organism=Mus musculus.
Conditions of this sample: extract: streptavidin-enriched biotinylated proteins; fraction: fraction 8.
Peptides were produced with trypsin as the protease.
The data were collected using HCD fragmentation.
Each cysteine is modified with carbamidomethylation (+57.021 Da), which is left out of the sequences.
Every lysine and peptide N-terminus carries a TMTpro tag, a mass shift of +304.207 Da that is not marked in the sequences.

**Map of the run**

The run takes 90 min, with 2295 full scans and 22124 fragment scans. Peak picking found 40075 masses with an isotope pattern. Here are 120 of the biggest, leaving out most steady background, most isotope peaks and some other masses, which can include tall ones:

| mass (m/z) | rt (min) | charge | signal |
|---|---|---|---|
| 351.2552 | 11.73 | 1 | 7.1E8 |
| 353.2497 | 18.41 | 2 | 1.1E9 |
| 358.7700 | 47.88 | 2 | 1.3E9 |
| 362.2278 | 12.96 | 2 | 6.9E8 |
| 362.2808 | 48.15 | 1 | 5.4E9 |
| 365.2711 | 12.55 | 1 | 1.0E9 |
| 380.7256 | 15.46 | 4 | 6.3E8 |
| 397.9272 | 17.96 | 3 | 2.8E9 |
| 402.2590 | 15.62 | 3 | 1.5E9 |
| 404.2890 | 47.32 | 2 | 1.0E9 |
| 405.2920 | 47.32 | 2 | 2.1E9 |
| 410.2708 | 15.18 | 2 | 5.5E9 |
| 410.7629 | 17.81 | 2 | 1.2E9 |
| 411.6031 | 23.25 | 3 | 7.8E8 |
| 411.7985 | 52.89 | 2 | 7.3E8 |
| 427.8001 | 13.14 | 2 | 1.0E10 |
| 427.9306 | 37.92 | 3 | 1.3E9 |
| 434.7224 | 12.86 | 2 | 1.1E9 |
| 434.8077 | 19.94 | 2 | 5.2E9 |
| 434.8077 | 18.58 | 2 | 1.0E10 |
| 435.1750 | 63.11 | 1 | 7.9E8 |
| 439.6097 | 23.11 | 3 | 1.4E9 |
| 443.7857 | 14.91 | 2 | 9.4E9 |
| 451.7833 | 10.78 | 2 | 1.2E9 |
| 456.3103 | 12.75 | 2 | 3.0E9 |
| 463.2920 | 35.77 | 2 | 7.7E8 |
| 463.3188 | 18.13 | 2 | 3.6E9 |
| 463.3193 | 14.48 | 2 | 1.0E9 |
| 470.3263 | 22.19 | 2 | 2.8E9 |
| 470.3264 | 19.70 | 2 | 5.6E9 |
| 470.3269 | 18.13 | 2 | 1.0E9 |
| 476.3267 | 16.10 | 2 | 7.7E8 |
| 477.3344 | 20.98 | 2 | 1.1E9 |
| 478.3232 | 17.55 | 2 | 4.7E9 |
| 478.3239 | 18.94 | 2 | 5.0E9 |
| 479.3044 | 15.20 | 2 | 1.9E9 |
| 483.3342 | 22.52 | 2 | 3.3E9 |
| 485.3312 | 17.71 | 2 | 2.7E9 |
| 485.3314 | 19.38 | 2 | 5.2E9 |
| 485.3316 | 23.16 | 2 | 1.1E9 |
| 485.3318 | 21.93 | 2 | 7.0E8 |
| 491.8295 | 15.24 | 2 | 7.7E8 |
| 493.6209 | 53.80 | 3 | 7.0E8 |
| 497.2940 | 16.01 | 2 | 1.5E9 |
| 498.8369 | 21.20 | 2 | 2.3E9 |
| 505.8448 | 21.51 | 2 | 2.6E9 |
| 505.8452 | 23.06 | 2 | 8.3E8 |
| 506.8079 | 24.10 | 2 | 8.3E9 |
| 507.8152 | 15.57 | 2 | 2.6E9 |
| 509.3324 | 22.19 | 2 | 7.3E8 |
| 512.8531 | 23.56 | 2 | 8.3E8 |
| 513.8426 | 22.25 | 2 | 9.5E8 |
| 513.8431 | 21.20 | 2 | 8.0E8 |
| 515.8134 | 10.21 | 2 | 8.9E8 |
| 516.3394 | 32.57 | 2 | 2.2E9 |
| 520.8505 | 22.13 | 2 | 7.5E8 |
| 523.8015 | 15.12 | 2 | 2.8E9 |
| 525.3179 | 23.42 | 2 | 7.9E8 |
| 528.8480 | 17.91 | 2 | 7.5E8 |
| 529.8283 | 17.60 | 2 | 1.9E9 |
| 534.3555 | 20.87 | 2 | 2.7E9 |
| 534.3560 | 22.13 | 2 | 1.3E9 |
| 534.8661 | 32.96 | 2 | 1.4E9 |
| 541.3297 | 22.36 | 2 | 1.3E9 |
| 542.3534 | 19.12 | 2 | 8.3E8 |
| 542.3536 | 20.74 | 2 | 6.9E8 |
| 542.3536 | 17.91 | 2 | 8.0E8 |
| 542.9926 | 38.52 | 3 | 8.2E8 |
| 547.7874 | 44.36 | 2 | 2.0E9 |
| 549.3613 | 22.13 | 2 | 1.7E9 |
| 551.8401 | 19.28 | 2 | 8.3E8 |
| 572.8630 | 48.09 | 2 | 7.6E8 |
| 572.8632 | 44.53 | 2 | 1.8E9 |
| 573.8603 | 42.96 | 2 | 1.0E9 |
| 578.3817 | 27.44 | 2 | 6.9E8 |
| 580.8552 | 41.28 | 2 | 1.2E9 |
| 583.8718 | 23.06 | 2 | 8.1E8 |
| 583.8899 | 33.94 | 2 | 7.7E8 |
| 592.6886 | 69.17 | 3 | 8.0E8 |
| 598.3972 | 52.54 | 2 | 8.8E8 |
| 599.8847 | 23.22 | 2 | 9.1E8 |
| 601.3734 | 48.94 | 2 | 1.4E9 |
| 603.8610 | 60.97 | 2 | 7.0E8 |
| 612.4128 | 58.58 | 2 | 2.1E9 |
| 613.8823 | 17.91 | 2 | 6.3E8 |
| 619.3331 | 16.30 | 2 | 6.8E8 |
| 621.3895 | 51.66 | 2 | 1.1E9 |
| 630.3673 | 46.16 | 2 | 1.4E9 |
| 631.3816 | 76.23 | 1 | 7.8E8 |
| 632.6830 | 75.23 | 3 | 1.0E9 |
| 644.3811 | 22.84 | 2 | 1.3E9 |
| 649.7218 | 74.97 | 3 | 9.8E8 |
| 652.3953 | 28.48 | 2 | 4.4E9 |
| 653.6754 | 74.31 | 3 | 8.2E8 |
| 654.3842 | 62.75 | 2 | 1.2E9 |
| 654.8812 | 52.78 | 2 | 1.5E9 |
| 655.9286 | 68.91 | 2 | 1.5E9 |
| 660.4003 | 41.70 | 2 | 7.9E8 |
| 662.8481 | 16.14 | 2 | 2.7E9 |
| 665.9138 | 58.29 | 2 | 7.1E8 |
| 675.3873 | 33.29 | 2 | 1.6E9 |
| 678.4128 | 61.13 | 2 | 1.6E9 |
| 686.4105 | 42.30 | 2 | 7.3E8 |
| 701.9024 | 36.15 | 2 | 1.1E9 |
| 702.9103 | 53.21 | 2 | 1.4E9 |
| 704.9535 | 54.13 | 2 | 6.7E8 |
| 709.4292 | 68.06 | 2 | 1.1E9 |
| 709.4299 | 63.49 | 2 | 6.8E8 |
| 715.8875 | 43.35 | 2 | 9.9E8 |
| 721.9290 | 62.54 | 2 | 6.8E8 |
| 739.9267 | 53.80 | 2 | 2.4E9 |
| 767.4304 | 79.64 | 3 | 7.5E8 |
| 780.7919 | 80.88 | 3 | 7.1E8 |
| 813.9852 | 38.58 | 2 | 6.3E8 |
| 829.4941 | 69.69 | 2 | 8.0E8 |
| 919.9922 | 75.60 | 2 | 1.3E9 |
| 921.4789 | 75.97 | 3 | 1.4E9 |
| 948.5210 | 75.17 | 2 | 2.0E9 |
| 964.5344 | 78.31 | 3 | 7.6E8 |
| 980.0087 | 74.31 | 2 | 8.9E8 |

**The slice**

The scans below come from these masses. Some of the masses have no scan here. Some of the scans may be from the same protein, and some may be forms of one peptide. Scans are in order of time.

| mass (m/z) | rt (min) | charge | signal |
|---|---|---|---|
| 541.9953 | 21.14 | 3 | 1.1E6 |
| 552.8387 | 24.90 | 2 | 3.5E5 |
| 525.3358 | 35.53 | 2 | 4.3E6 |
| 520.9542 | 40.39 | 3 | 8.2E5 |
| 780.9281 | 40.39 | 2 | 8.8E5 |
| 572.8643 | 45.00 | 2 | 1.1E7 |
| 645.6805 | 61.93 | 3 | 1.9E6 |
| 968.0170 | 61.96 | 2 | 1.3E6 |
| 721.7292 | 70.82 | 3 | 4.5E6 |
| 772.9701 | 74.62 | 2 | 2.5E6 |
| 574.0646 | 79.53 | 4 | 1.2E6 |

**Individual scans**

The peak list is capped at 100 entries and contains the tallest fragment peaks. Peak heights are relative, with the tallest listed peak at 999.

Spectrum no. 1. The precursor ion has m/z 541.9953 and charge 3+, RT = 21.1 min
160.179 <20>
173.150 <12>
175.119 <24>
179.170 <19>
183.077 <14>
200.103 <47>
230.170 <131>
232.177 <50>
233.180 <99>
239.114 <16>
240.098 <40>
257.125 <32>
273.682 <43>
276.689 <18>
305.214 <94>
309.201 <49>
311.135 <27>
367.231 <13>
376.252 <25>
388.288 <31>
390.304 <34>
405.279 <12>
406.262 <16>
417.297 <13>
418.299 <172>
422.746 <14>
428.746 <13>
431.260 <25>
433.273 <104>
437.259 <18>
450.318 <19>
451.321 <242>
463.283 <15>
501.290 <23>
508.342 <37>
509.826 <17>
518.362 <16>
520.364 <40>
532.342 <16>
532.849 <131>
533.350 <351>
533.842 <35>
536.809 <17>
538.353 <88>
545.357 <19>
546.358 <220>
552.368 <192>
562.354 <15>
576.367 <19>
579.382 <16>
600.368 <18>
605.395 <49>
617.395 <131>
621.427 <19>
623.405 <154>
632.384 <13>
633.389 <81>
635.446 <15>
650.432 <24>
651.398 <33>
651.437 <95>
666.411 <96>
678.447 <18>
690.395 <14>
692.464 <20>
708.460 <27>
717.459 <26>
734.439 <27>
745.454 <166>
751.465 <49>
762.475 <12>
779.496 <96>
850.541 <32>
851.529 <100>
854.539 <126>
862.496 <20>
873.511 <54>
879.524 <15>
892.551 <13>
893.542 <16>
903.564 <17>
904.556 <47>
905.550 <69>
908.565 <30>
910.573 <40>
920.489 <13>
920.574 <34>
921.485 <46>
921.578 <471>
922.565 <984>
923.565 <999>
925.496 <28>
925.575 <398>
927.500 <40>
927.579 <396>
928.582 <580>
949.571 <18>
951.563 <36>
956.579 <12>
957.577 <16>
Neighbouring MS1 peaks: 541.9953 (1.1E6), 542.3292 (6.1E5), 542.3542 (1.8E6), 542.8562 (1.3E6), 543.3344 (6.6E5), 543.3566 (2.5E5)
Likeliest peptide: IQAQQQATK, 0.99
Protein: SRC kinase signaling inhibitor 1 (Srcin1, A0A571BDG0)
Peaks accounted for: 276.69 -> y2 2+ | 305.21 -> intact tag | 367.23 -> y4-H2O 2+ | 390.30 -> a1 | 418.30 -> b1 | 431.26 -> y5-H2O 2+ | 451.32 -> y1 | 518.36 -> a2 | 546.36 -> b2 | 552.37 -> y2 | 600.37 -> b3-NH3 | 605.40 -> y3-H2O | 617.40 -> b3 | 623.41 -> y3 | 717.46 -> a4 | 734.44 -> y4-NH3 | 745.45 -> b4 | 751.47 -> y4 | 862.50 -> y5-NH3 | 873.51 -> b5 | 879.52 -> y5

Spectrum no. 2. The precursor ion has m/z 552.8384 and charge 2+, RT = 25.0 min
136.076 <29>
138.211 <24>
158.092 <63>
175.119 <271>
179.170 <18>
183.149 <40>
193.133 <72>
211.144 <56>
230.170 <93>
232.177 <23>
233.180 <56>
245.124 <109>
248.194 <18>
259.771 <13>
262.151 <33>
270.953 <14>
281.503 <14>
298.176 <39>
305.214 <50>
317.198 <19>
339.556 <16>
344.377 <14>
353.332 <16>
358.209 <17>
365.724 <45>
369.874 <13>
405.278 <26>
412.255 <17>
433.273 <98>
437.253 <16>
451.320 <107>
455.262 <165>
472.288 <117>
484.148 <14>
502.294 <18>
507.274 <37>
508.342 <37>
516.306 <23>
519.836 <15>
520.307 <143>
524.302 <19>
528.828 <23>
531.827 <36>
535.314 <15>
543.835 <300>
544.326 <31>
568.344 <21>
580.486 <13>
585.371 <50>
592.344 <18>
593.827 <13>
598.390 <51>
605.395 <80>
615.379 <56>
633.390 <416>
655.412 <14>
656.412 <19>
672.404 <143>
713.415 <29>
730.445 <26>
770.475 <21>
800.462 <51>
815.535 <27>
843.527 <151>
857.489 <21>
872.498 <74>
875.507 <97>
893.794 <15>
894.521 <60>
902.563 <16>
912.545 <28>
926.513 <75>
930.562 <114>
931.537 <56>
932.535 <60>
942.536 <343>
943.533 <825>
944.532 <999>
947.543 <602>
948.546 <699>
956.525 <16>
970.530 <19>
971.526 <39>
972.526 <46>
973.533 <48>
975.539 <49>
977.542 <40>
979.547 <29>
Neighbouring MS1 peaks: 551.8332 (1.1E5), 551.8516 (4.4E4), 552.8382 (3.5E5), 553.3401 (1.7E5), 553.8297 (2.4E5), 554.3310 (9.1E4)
Likeliest peptide: QSLPLSR, 0.99
Protein: SRC kinase signaling inhibitor 1 (Srcin1, A0A571BDG0)
Peaks accounted for: 158.09 -> y1-NH3 | 175.12 -> y1 | 245.12 -> y2-NH3 | 262.15 -> y2 | 298.18 -> internal SLP | 305.21 -> intact tag | 358.21 -> y3-NH3 | 405.28 -> a1 | 433.27 -> b1 | 455.26 -> y4-NH3 | 472.29 -> y4 | 502.29 -> b2-H2O | 520.31 -> b2 | 543.84 -> p-H2O 2+ | 544.33 -> p-NH3 2+ | 568.34 -> y5-NH3 | 585.37 -> y5 | 605.40 -> a3 | 615.38 -> b3-H2O | 633.39 -> b3 | 672.40 -> y6 | 713.42 -> b4-NH3 | 730.45 -> b4 | 815.54 -> a5 | 843.53 -> b5 | 902.56 -> a6 | 912.55 -> b6-H2O | 930.56 -> b6

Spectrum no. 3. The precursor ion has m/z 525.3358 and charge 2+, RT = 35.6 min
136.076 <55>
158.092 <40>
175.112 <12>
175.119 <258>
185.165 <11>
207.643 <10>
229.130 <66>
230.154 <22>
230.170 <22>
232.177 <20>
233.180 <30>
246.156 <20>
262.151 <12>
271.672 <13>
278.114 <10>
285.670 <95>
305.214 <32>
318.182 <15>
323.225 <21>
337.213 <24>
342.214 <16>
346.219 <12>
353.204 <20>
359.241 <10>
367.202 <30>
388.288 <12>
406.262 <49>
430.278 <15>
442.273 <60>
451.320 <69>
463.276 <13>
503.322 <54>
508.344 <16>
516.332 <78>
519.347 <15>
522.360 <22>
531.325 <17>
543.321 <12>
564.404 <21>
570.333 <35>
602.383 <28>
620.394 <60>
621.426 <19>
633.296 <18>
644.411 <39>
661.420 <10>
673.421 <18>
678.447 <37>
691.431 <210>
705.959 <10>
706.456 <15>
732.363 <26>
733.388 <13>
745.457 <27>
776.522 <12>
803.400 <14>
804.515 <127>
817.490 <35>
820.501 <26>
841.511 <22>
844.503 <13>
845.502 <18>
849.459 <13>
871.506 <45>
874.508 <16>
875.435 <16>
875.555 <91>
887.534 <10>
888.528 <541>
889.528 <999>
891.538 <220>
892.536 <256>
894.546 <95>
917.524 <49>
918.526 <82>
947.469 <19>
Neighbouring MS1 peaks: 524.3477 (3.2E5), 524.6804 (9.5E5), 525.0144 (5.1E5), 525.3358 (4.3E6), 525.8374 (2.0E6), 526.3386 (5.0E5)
Likeliest peptide: TLTAIAR, 0.99
Protein: Importin-4 (Ipo4, Q8VI75)
Peaks accounted for: 158.09 -> y1-NH3 | 175.12 -> y1 | 229.13 -> y2-NH3 | 246.16 -> y2 | 305.21 -> intact tag | 342.21 -> y3-NH3 | 359.24 -> y3 | 406.26 -> b1 | 430.28 -> y4 | 516.33 -> p-H2O 2+ | 519.35 -> b2 | 531.33 -> y5 | 602.38 -> b3-H2O | 620.39 -> b3 | 644.41 -> y6 | 673.42 -> b4-H2O | 691.43 -> b4 | 776.52 -> a5 | 804.52 -> b5 | 875.56 -> b6

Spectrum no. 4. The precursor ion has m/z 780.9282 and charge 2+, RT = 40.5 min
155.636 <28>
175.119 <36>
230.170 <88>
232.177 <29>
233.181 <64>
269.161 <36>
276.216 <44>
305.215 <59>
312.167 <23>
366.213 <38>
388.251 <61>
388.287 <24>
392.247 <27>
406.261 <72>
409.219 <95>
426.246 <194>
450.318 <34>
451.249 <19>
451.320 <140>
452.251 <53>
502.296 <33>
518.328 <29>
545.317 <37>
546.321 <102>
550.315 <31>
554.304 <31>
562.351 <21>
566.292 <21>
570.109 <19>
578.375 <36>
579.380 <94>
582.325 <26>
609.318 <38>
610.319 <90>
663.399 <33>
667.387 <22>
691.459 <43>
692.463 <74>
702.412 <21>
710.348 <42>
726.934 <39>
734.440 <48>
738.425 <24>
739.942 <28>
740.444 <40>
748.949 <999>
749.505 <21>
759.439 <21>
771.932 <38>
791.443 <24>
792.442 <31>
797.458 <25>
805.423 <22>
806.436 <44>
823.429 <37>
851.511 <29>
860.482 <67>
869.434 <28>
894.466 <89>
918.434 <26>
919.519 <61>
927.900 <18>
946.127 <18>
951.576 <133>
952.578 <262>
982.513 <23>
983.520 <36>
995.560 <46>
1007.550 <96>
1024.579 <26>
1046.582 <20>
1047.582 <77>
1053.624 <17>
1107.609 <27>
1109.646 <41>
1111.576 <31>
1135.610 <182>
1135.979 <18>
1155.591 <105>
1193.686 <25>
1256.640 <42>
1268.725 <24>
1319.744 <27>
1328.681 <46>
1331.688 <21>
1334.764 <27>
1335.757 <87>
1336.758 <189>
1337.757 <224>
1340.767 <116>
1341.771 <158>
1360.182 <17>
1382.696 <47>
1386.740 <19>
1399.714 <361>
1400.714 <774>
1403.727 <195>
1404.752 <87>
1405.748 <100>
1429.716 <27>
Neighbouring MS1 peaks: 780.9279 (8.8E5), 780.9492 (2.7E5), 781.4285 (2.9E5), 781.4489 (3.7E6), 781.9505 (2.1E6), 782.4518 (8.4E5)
Likeliest peptide: TCGSLALQPPGR, 0.99
Protein: Importin-4 (Ipo4, Q8VI75)
Peaks accounted for: 175.12 -> y1 | 305.22 -> intact tag | 312.17 -> y3-NH3 | 406.26 -> b1 | 409.22 -> y4-NH3 | 426.25 -> y4 | 554.30 -> y5 | 566.29 -> b2 | 667.39 -> y6 | 710.35 -> b4 | 738.43 -> y7 | 805.42 -> b5-H2O | 823.43 -> b5 | 851.51 -> y8 | 894.47 -> b6 | 995.56 -> y10 | 1007.55 -> b7 | 1107.61 -> a8 | 1135.61 -> b8 | 1155.59 -> y11 | 1386.74 -> b11

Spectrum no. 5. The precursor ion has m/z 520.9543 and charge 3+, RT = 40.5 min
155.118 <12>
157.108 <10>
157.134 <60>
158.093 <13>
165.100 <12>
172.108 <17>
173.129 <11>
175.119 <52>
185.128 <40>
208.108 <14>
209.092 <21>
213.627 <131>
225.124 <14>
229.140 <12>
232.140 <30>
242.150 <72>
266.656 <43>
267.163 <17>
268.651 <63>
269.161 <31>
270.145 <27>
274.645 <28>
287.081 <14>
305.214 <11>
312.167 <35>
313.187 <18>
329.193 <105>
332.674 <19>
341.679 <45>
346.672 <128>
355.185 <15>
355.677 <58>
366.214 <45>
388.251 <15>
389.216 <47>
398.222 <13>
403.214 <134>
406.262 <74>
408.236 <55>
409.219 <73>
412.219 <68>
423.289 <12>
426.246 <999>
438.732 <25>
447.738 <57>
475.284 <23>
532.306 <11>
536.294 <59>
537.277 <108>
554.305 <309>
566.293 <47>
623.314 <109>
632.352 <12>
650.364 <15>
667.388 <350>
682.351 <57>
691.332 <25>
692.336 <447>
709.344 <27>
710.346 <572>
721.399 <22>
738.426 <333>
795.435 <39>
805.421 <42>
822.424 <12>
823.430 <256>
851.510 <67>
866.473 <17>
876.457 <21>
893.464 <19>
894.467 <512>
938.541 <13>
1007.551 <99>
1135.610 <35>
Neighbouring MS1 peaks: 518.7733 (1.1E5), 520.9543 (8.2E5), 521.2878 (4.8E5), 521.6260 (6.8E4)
Same neutral mass as scan 4, at another charge and at about the same time. Shared peaks include that scan's b7, b8, y1, y4, y5, y6, y7 and y8.
Likeliest peptide: TCGSLALQPPGR, 0.99
Protein: Importin-4 (Ipo4, Q8VI75)
Peaks accounted for: 157.11 -> y1-H2O | 157.13 -> internal LA-CO | 158.09 -> y1-NH3 | 165.10 -> y3 2+ | 175.12 -> y1 | 185.13 -> internal LA | 213.63 -> y4 2+ | 232.14 -> y2 | 242.15 -> internal LQ | 305.21 -> intact tag | 312.17 -> y3-NH3 | 313.19 -> internal ALQ | 329.19 -> y3 | 406.26 -> b1 | 408.24 -> y4-H2O | 409.22 -> y4-NH3 | 426.25 -> y4 | 537.28 -> y5-NH3 | 554.31 -> y5 | 566.29 -> b2 | 623.31 -> b3 | 650.36 -> y6-NH3 | 667.39 -> y6 | 682.35 -> a4 | 692.34 -> b4-H2O | 710.35 -> b4 | 721.40 -> y7-NH3 | 738.43 -> y7 | 795.44 -> a5 | 805.42 -> b5-H2O | 823.43 -> b5 | 851.51 -> y8 | 866.47 -> a6 | 876.46 -> b6-H2O | 894.47 -> b6 | 938.54 -> y9 | 1007.55 -> b7 | 1135.61 -> b8

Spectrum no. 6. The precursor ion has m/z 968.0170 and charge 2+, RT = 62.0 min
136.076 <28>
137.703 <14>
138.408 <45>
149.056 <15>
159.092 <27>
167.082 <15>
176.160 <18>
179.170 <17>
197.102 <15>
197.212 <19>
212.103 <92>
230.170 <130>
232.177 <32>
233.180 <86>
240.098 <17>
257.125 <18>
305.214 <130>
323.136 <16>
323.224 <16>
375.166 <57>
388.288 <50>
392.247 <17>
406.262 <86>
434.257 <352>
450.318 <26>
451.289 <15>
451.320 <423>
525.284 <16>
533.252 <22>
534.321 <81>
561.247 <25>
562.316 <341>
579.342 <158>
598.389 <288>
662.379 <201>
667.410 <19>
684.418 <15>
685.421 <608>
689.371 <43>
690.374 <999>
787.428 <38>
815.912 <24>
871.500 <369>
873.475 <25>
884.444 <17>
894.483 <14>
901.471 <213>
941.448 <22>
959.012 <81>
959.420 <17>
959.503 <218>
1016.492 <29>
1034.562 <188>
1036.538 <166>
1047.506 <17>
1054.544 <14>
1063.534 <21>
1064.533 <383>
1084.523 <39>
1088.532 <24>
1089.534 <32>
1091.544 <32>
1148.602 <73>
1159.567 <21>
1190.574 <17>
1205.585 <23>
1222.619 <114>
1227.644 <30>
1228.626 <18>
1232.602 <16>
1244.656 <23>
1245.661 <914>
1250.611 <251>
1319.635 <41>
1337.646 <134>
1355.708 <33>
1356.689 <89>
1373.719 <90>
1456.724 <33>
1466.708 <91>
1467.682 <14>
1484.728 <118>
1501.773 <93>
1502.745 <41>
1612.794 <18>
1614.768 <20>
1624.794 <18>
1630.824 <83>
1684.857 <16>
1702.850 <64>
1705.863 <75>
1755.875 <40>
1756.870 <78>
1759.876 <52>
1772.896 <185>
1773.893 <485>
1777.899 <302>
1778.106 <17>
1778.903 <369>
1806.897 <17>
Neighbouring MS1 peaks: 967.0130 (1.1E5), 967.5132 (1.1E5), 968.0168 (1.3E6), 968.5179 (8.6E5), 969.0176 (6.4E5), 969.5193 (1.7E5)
Likeliest peptide: EQQPNYWSFK, 0.99
Protein: SRC kinase signaling inhibitor 1 (Srcin1, A0A571BDG0)
Peaks accounted for: 136.08 -> imm. Y | 159.09 -> imm. W | 212.10 -> internal PN | 257.13 -> internal QQ | 305.21 -> intact tag | 375.17 -> internal PNY | 406.26 -> a1 | 434.26 -> b1 | 451.32 -> y1 | 534.32 -> a2 | 561.25 -> internal PNYW | 562.32 -> b2 | 598.39 -> y2 | 662.38 -> a3 | 667.41 -> y3-H2O | 685.42 -> y3 | 690.37 -> b3 | 787.43 -> b4 | 871.50 -> y4 | 873.48 -> a5 | 884.44 -> b5-NH3 | 901.47 -> b5 | 959.01 -> p-H2O 2+ | 959.50 -> p-NH3 2+ | 1034.56 -> y5 | 1036.54 -> a6 | 1047.51 -> b6-NH3 | 1064.53 -> b6 | 1148.60 -> y6 | 1222.62 -> a7 | 1227.64 -> y7-H2O | 1228.63 -> y7-NH3 | 1232.60 -> b7-H2O | 1245.66 -> y7 | 1250.61 -> b7 | 1319.64 -> b8-H2O | 1337.65 -> b8 | 1355.71 -> y8-H2O | 1356.69 -> y8-NH3 | 1373.72 -> y8 | 1466.71 -> b9-H2O | 1467.68 -> b9-NH3 | 1501.77 -> y9

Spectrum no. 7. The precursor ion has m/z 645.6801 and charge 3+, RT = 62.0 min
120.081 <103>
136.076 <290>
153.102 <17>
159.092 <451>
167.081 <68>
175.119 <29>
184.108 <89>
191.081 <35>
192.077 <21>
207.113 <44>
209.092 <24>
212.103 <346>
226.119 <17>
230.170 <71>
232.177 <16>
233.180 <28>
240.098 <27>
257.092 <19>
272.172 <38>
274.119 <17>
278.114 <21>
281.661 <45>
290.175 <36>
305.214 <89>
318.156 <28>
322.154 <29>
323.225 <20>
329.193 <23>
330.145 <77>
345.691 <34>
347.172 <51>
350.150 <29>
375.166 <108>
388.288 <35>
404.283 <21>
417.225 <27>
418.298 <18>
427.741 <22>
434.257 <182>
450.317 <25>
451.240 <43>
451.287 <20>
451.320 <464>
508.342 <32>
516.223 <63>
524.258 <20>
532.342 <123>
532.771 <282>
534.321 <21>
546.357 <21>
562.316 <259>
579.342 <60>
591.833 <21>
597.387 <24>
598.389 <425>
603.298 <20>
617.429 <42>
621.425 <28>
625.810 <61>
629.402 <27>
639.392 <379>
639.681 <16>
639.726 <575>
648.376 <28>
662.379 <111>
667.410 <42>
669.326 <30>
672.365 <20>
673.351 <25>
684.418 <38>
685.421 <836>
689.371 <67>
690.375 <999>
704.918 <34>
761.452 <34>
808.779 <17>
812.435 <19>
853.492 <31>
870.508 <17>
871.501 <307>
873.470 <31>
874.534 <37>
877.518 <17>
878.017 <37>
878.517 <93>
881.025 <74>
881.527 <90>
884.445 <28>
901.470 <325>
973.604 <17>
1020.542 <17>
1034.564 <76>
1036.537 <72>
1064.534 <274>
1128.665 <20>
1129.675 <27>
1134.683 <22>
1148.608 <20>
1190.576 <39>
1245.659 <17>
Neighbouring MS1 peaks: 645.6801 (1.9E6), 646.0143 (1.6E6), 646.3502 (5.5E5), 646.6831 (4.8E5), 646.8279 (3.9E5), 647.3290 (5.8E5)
Same neutral mass as scan 6, at another charge and at about the same time. Shared peaks include that scan's b6, y1, y2, y3, y4, y5, y6 and y7.
Likeliest peptide: EQQPNYWSFK, 0.99
Protein: SRC kinase signaling inhibitor 1 (Srcin1, A0A571BDG0)
Peaks accounted for: 120.08 -> imm. F | 136.08 -> imm. Y | 159.09 -> imm. W | 184.11 -> internal PN-CO | 212.10 -> internal PN | 226.12 -> internal QP | 274.12 -> internal WS | 278.11 -> internal NY | 305.21 -> intact tag | 322.15 -> internal YW-CO | 350.15 -> internal YW | 375.17 -> internal PNY | 427.74 -> y4-NH3 2+ | 434.26 -> b1 | 451.32 -> y1 | 534.32 -> a2 | 562.32 -> b2 | 598.39 -> y2 | 639.68 -> p-H2O 3+ | 662.38 -> a3 | 667.41 -> y3-H2O | 672.37 -> b3-H2O | 673.35 -> b3-NH3 | 685.42 -> y3 | 690.38 -> b3 | 853.49 -> y4-H2O | 871.50 -> y4 | 873.47 -> a5 | 884.45 -> b5-NH3 | 901.47 -> b5 | 1034.56 -> y5 | 1036.54 -> a6 | 1064.53 -> b6 | 1148.61 -> y6 | 1245.66 -> y7

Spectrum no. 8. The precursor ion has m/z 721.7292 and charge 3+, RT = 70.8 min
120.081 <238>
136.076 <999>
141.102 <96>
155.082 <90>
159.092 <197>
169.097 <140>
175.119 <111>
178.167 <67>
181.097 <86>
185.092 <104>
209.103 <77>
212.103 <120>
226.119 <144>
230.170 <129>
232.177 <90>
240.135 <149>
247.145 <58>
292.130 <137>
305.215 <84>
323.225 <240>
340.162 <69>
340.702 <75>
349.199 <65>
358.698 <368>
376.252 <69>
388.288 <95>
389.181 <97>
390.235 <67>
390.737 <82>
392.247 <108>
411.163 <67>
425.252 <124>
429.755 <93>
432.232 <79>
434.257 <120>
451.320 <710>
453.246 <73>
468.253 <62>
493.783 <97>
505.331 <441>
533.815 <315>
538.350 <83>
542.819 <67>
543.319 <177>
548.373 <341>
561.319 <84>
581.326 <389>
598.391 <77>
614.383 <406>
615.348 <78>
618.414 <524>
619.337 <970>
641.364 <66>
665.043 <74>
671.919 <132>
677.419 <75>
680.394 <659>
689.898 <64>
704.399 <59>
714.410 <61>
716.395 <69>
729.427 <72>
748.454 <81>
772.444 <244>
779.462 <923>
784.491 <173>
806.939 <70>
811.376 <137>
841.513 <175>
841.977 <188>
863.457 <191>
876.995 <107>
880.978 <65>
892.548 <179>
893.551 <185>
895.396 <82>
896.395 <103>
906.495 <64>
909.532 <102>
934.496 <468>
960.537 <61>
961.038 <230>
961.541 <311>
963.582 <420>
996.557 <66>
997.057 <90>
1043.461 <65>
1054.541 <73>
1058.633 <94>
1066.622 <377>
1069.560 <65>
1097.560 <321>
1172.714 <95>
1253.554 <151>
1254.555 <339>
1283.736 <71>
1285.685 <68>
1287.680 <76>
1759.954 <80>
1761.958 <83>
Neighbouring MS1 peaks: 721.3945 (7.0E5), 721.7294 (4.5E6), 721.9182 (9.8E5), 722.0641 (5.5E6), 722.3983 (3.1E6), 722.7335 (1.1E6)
Likeliest peptide: AAGDPFAYPGAGGLYK, 0.99
Protein: SRC kinase signaling inhibitor 1 (Srcin1, A0A571BDG0)
Peaks accounted for: 120.08 -> imm. F | 136.08 -> imm. Y | 226.12 -> internal PGA | 305.22 -> intact tag | 340.16 -> internal PGAGG | 376.25 -> b1 | 389.18 -> internal AYPG | 451.32 -> y1 | 453.25 -> internal PGAGGL | 533.82 -> y8 2+ | 614.38 -> y2 | 615.35 -> y9 2+ | 619.34 -> b4 | 716.40 -> b5 | 784.49 -> y4 | 841.51 -> y5 | 863.46 -> b6 | 906.50 -> a7 | 934.50 -> b7 | 1066.62 -> y8 | 1069.56 -> a8 | 1097.56 -> b8

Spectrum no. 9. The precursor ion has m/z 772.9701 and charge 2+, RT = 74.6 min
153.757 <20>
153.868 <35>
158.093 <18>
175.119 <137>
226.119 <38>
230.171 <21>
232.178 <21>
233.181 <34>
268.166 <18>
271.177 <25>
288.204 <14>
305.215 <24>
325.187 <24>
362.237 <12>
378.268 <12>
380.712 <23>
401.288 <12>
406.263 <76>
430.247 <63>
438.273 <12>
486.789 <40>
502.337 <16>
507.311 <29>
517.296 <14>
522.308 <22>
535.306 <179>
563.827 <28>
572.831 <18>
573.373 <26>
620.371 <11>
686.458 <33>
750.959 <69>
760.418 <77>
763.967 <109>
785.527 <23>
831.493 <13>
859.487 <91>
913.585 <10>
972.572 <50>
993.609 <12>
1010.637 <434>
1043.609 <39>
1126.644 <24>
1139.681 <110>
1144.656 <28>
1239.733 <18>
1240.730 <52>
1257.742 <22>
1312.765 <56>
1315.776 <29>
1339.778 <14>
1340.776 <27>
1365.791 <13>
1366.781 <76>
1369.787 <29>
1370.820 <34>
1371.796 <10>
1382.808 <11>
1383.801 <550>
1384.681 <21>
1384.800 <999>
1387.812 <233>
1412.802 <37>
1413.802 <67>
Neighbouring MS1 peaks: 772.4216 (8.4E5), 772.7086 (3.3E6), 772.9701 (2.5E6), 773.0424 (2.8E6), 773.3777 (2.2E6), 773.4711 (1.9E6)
Likeliest peptide: TEPQVLATLLR, 0.99
Protein: Importin-4 (Ipo4, Q8VI75)
Peaks accounted for: 158.09 -> y1-NH3 | 175.12 -> y1 | 271.18 -> y2-NH3 | 288.20 -> y2 | 305.22 -> intact tag | 325.19 -> internal PQV | 378.27 -> a1 | 401.29 -> y3 | 406.26 -> b1 | 438.27 -> internal PQVL | 502.34 -> y4 | 507.31 -> a2 | 517.30 -> b2-H2O | 535.31 -> b2 | 573.37 -> y5 | 686.46 -> y6 | 760.42 -> b4 | 763.97 -> p-H2O 2+ | 785.53 -> y7 | 831.49 -> a5 | 859.49 -> b5 | 913.59 -> y8 | 972.57 -> b6 | 993.61 -> y9-NH3 | 1010.64 -> y9 | 1043.61 -> b7 | 1126.64 -> b8-H2O | 1139.68 -> y10 | 1144.66 -> b8 | 1239.73 -> b9-H2O | 1257.74 -> b9 | 1370.82 -> b10

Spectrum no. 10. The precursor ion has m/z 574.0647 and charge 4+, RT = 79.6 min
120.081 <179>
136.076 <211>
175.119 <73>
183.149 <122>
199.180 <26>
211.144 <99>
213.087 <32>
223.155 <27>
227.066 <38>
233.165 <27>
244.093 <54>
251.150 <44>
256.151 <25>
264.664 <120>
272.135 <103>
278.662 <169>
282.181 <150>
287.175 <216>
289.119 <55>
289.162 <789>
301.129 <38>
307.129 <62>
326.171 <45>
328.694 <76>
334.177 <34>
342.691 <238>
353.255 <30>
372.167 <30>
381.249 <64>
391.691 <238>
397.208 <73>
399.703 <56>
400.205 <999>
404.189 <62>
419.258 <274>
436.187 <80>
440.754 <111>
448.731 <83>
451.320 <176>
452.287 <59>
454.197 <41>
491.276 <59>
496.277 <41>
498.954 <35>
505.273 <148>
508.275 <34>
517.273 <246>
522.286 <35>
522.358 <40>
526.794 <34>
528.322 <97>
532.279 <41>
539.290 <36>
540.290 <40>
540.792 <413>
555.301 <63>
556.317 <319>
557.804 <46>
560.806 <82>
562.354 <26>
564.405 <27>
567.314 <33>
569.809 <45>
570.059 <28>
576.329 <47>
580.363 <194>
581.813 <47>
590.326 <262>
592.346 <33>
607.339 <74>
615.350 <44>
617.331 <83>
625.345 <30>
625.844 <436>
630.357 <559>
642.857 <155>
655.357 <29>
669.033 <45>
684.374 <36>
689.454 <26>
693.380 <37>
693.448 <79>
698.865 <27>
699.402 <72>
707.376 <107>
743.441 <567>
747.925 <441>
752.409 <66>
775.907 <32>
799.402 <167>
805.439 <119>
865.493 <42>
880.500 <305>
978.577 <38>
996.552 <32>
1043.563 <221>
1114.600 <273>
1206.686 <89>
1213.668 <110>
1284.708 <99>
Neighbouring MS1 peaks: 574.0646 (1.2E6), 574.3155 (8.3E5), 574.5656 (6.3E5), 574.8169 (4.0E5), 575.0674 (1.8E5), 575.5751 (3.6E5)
Likeliest peptide: NHQDPLAVAYHLIIDNR, 0.99
Protein: 5'-AMP-activated protein kinase catalytic subunit alpha-1 (Prkaa1, Q5EG47)
Peaks accounted for: 136.08 -> imm. Y | 175.12 -> y1 | 183.15 -> internal PL-CO | 211.14 -> internal PL | 213.09 -> internal DP | 223.16 -> internal HL-CO | 244.09 -> internal QD | 251.15 -> internal HL | 272.14 -> y2-NH3 | 278.66 -> b2 2+ | 282.18 -> internal PLA | 289.16 -> y2 | 301.13 -> internal YH | 326.17 -> internal DPL | 334.18 -> b3-NH3 2+ | 342.69 -> b3 2+ | 372.17 -> internal AYH | 381.25 -> internal PLAV | 391.69 -> b4-NH3 2+ | 397.21 -> internal DPLA | 400.21 -> b4 2+ | 404.19 -> y3 | 419.26 -> b1 | 440.75 -> y7 2+ | 448.73 -> b5 2+ | 452.29 -> internal PLAVA | 498.95 -> y13 3+ | 505.27 -> b6 2+ | 517.27 -> y4 | 522.29 -> y8 2+ | 528.32 -> a2 | 532.28 -> b7-NH3 2+ | 539.29 -> b2-NH3 | 540.79 -> b7 2+ | 555.30 -> b12 3+ | 556.32 -> b2 | 557.80 -> y9 2+ | 569.81 -> p-NH3 4+ | 570.06 -> p-NH3 4+ iso1 | 581.81 -> b8-NH3 2+ | 590.33 -> b8 2+ | 607.34 -> y10 2+ | 615.35 -> internal PLAVAY | 617.33 -> b9-NH3 2+ | 625.84 -> b9 2+ | 630.36 -> y5 | 642.86 -> y11 2+ | 669.03 -> b15 3+ | 684.37 -> b3 | 698.87 -> b10-NH3 2+ | 699.40 -> y12 2+ | 707.38 -> b10 2+ | 743.44 -> y6 | 747.93 -> y13 2+ | 775.91 -> b11 2+ | 799.40 -> b4 | 805.44 -> y14 2+ | 880.50 -> y7 | 1043.56 -> y8 | 1114.60 -> y9 | 1213.67 -> y10 | 1284.71 -> y11

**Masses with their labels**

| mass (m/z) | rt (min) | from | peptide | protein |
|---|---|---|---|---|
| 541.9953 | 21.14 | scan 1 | IQAQQQATK | Srcin1 |
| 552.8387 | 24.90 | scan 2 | QSLPLSR | Srcin1 |
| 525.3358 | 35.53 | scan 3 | TLTAIAR | Ipo4 |
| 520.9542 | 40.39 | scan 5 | TCGSLALQPPGR | Ipo4 |
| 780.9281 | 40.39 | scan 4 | TCGSLALQPPGR | Ipo4 |
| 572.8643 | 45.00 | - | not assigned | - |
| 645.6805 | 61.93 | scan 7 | EQQPNYWSFK | Srcin1 |
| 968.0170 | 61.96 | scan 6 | EQQPNYWSFK | Srcin1 |
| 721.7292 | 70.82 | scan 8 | AAGDPFAYPGAGGLYK | Srcin1 |
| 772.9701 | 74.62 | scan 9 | TEPQVLATLLR | Ipo4 |
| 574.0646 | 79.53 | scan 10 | NHQDPLAVAYHLIIDNR | Prkaa1 |

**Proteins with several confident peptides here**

- Scans 1, 2, 6, 7 and 8: 4 peptides of SRC kinase signaling inhibitor 1 (Srcin1, A0A571BDG0). These scans cover residues 107-116, 165-171, 414-429 and 1176-1184 of its 1225 residues.
- Scans 3, 4, 5 and 9: 3 peptides of Importin-4 (Ipo4, Q8VI75). These scans cover residues 183-189, 783-794 and 978-988 of its 1082 residues.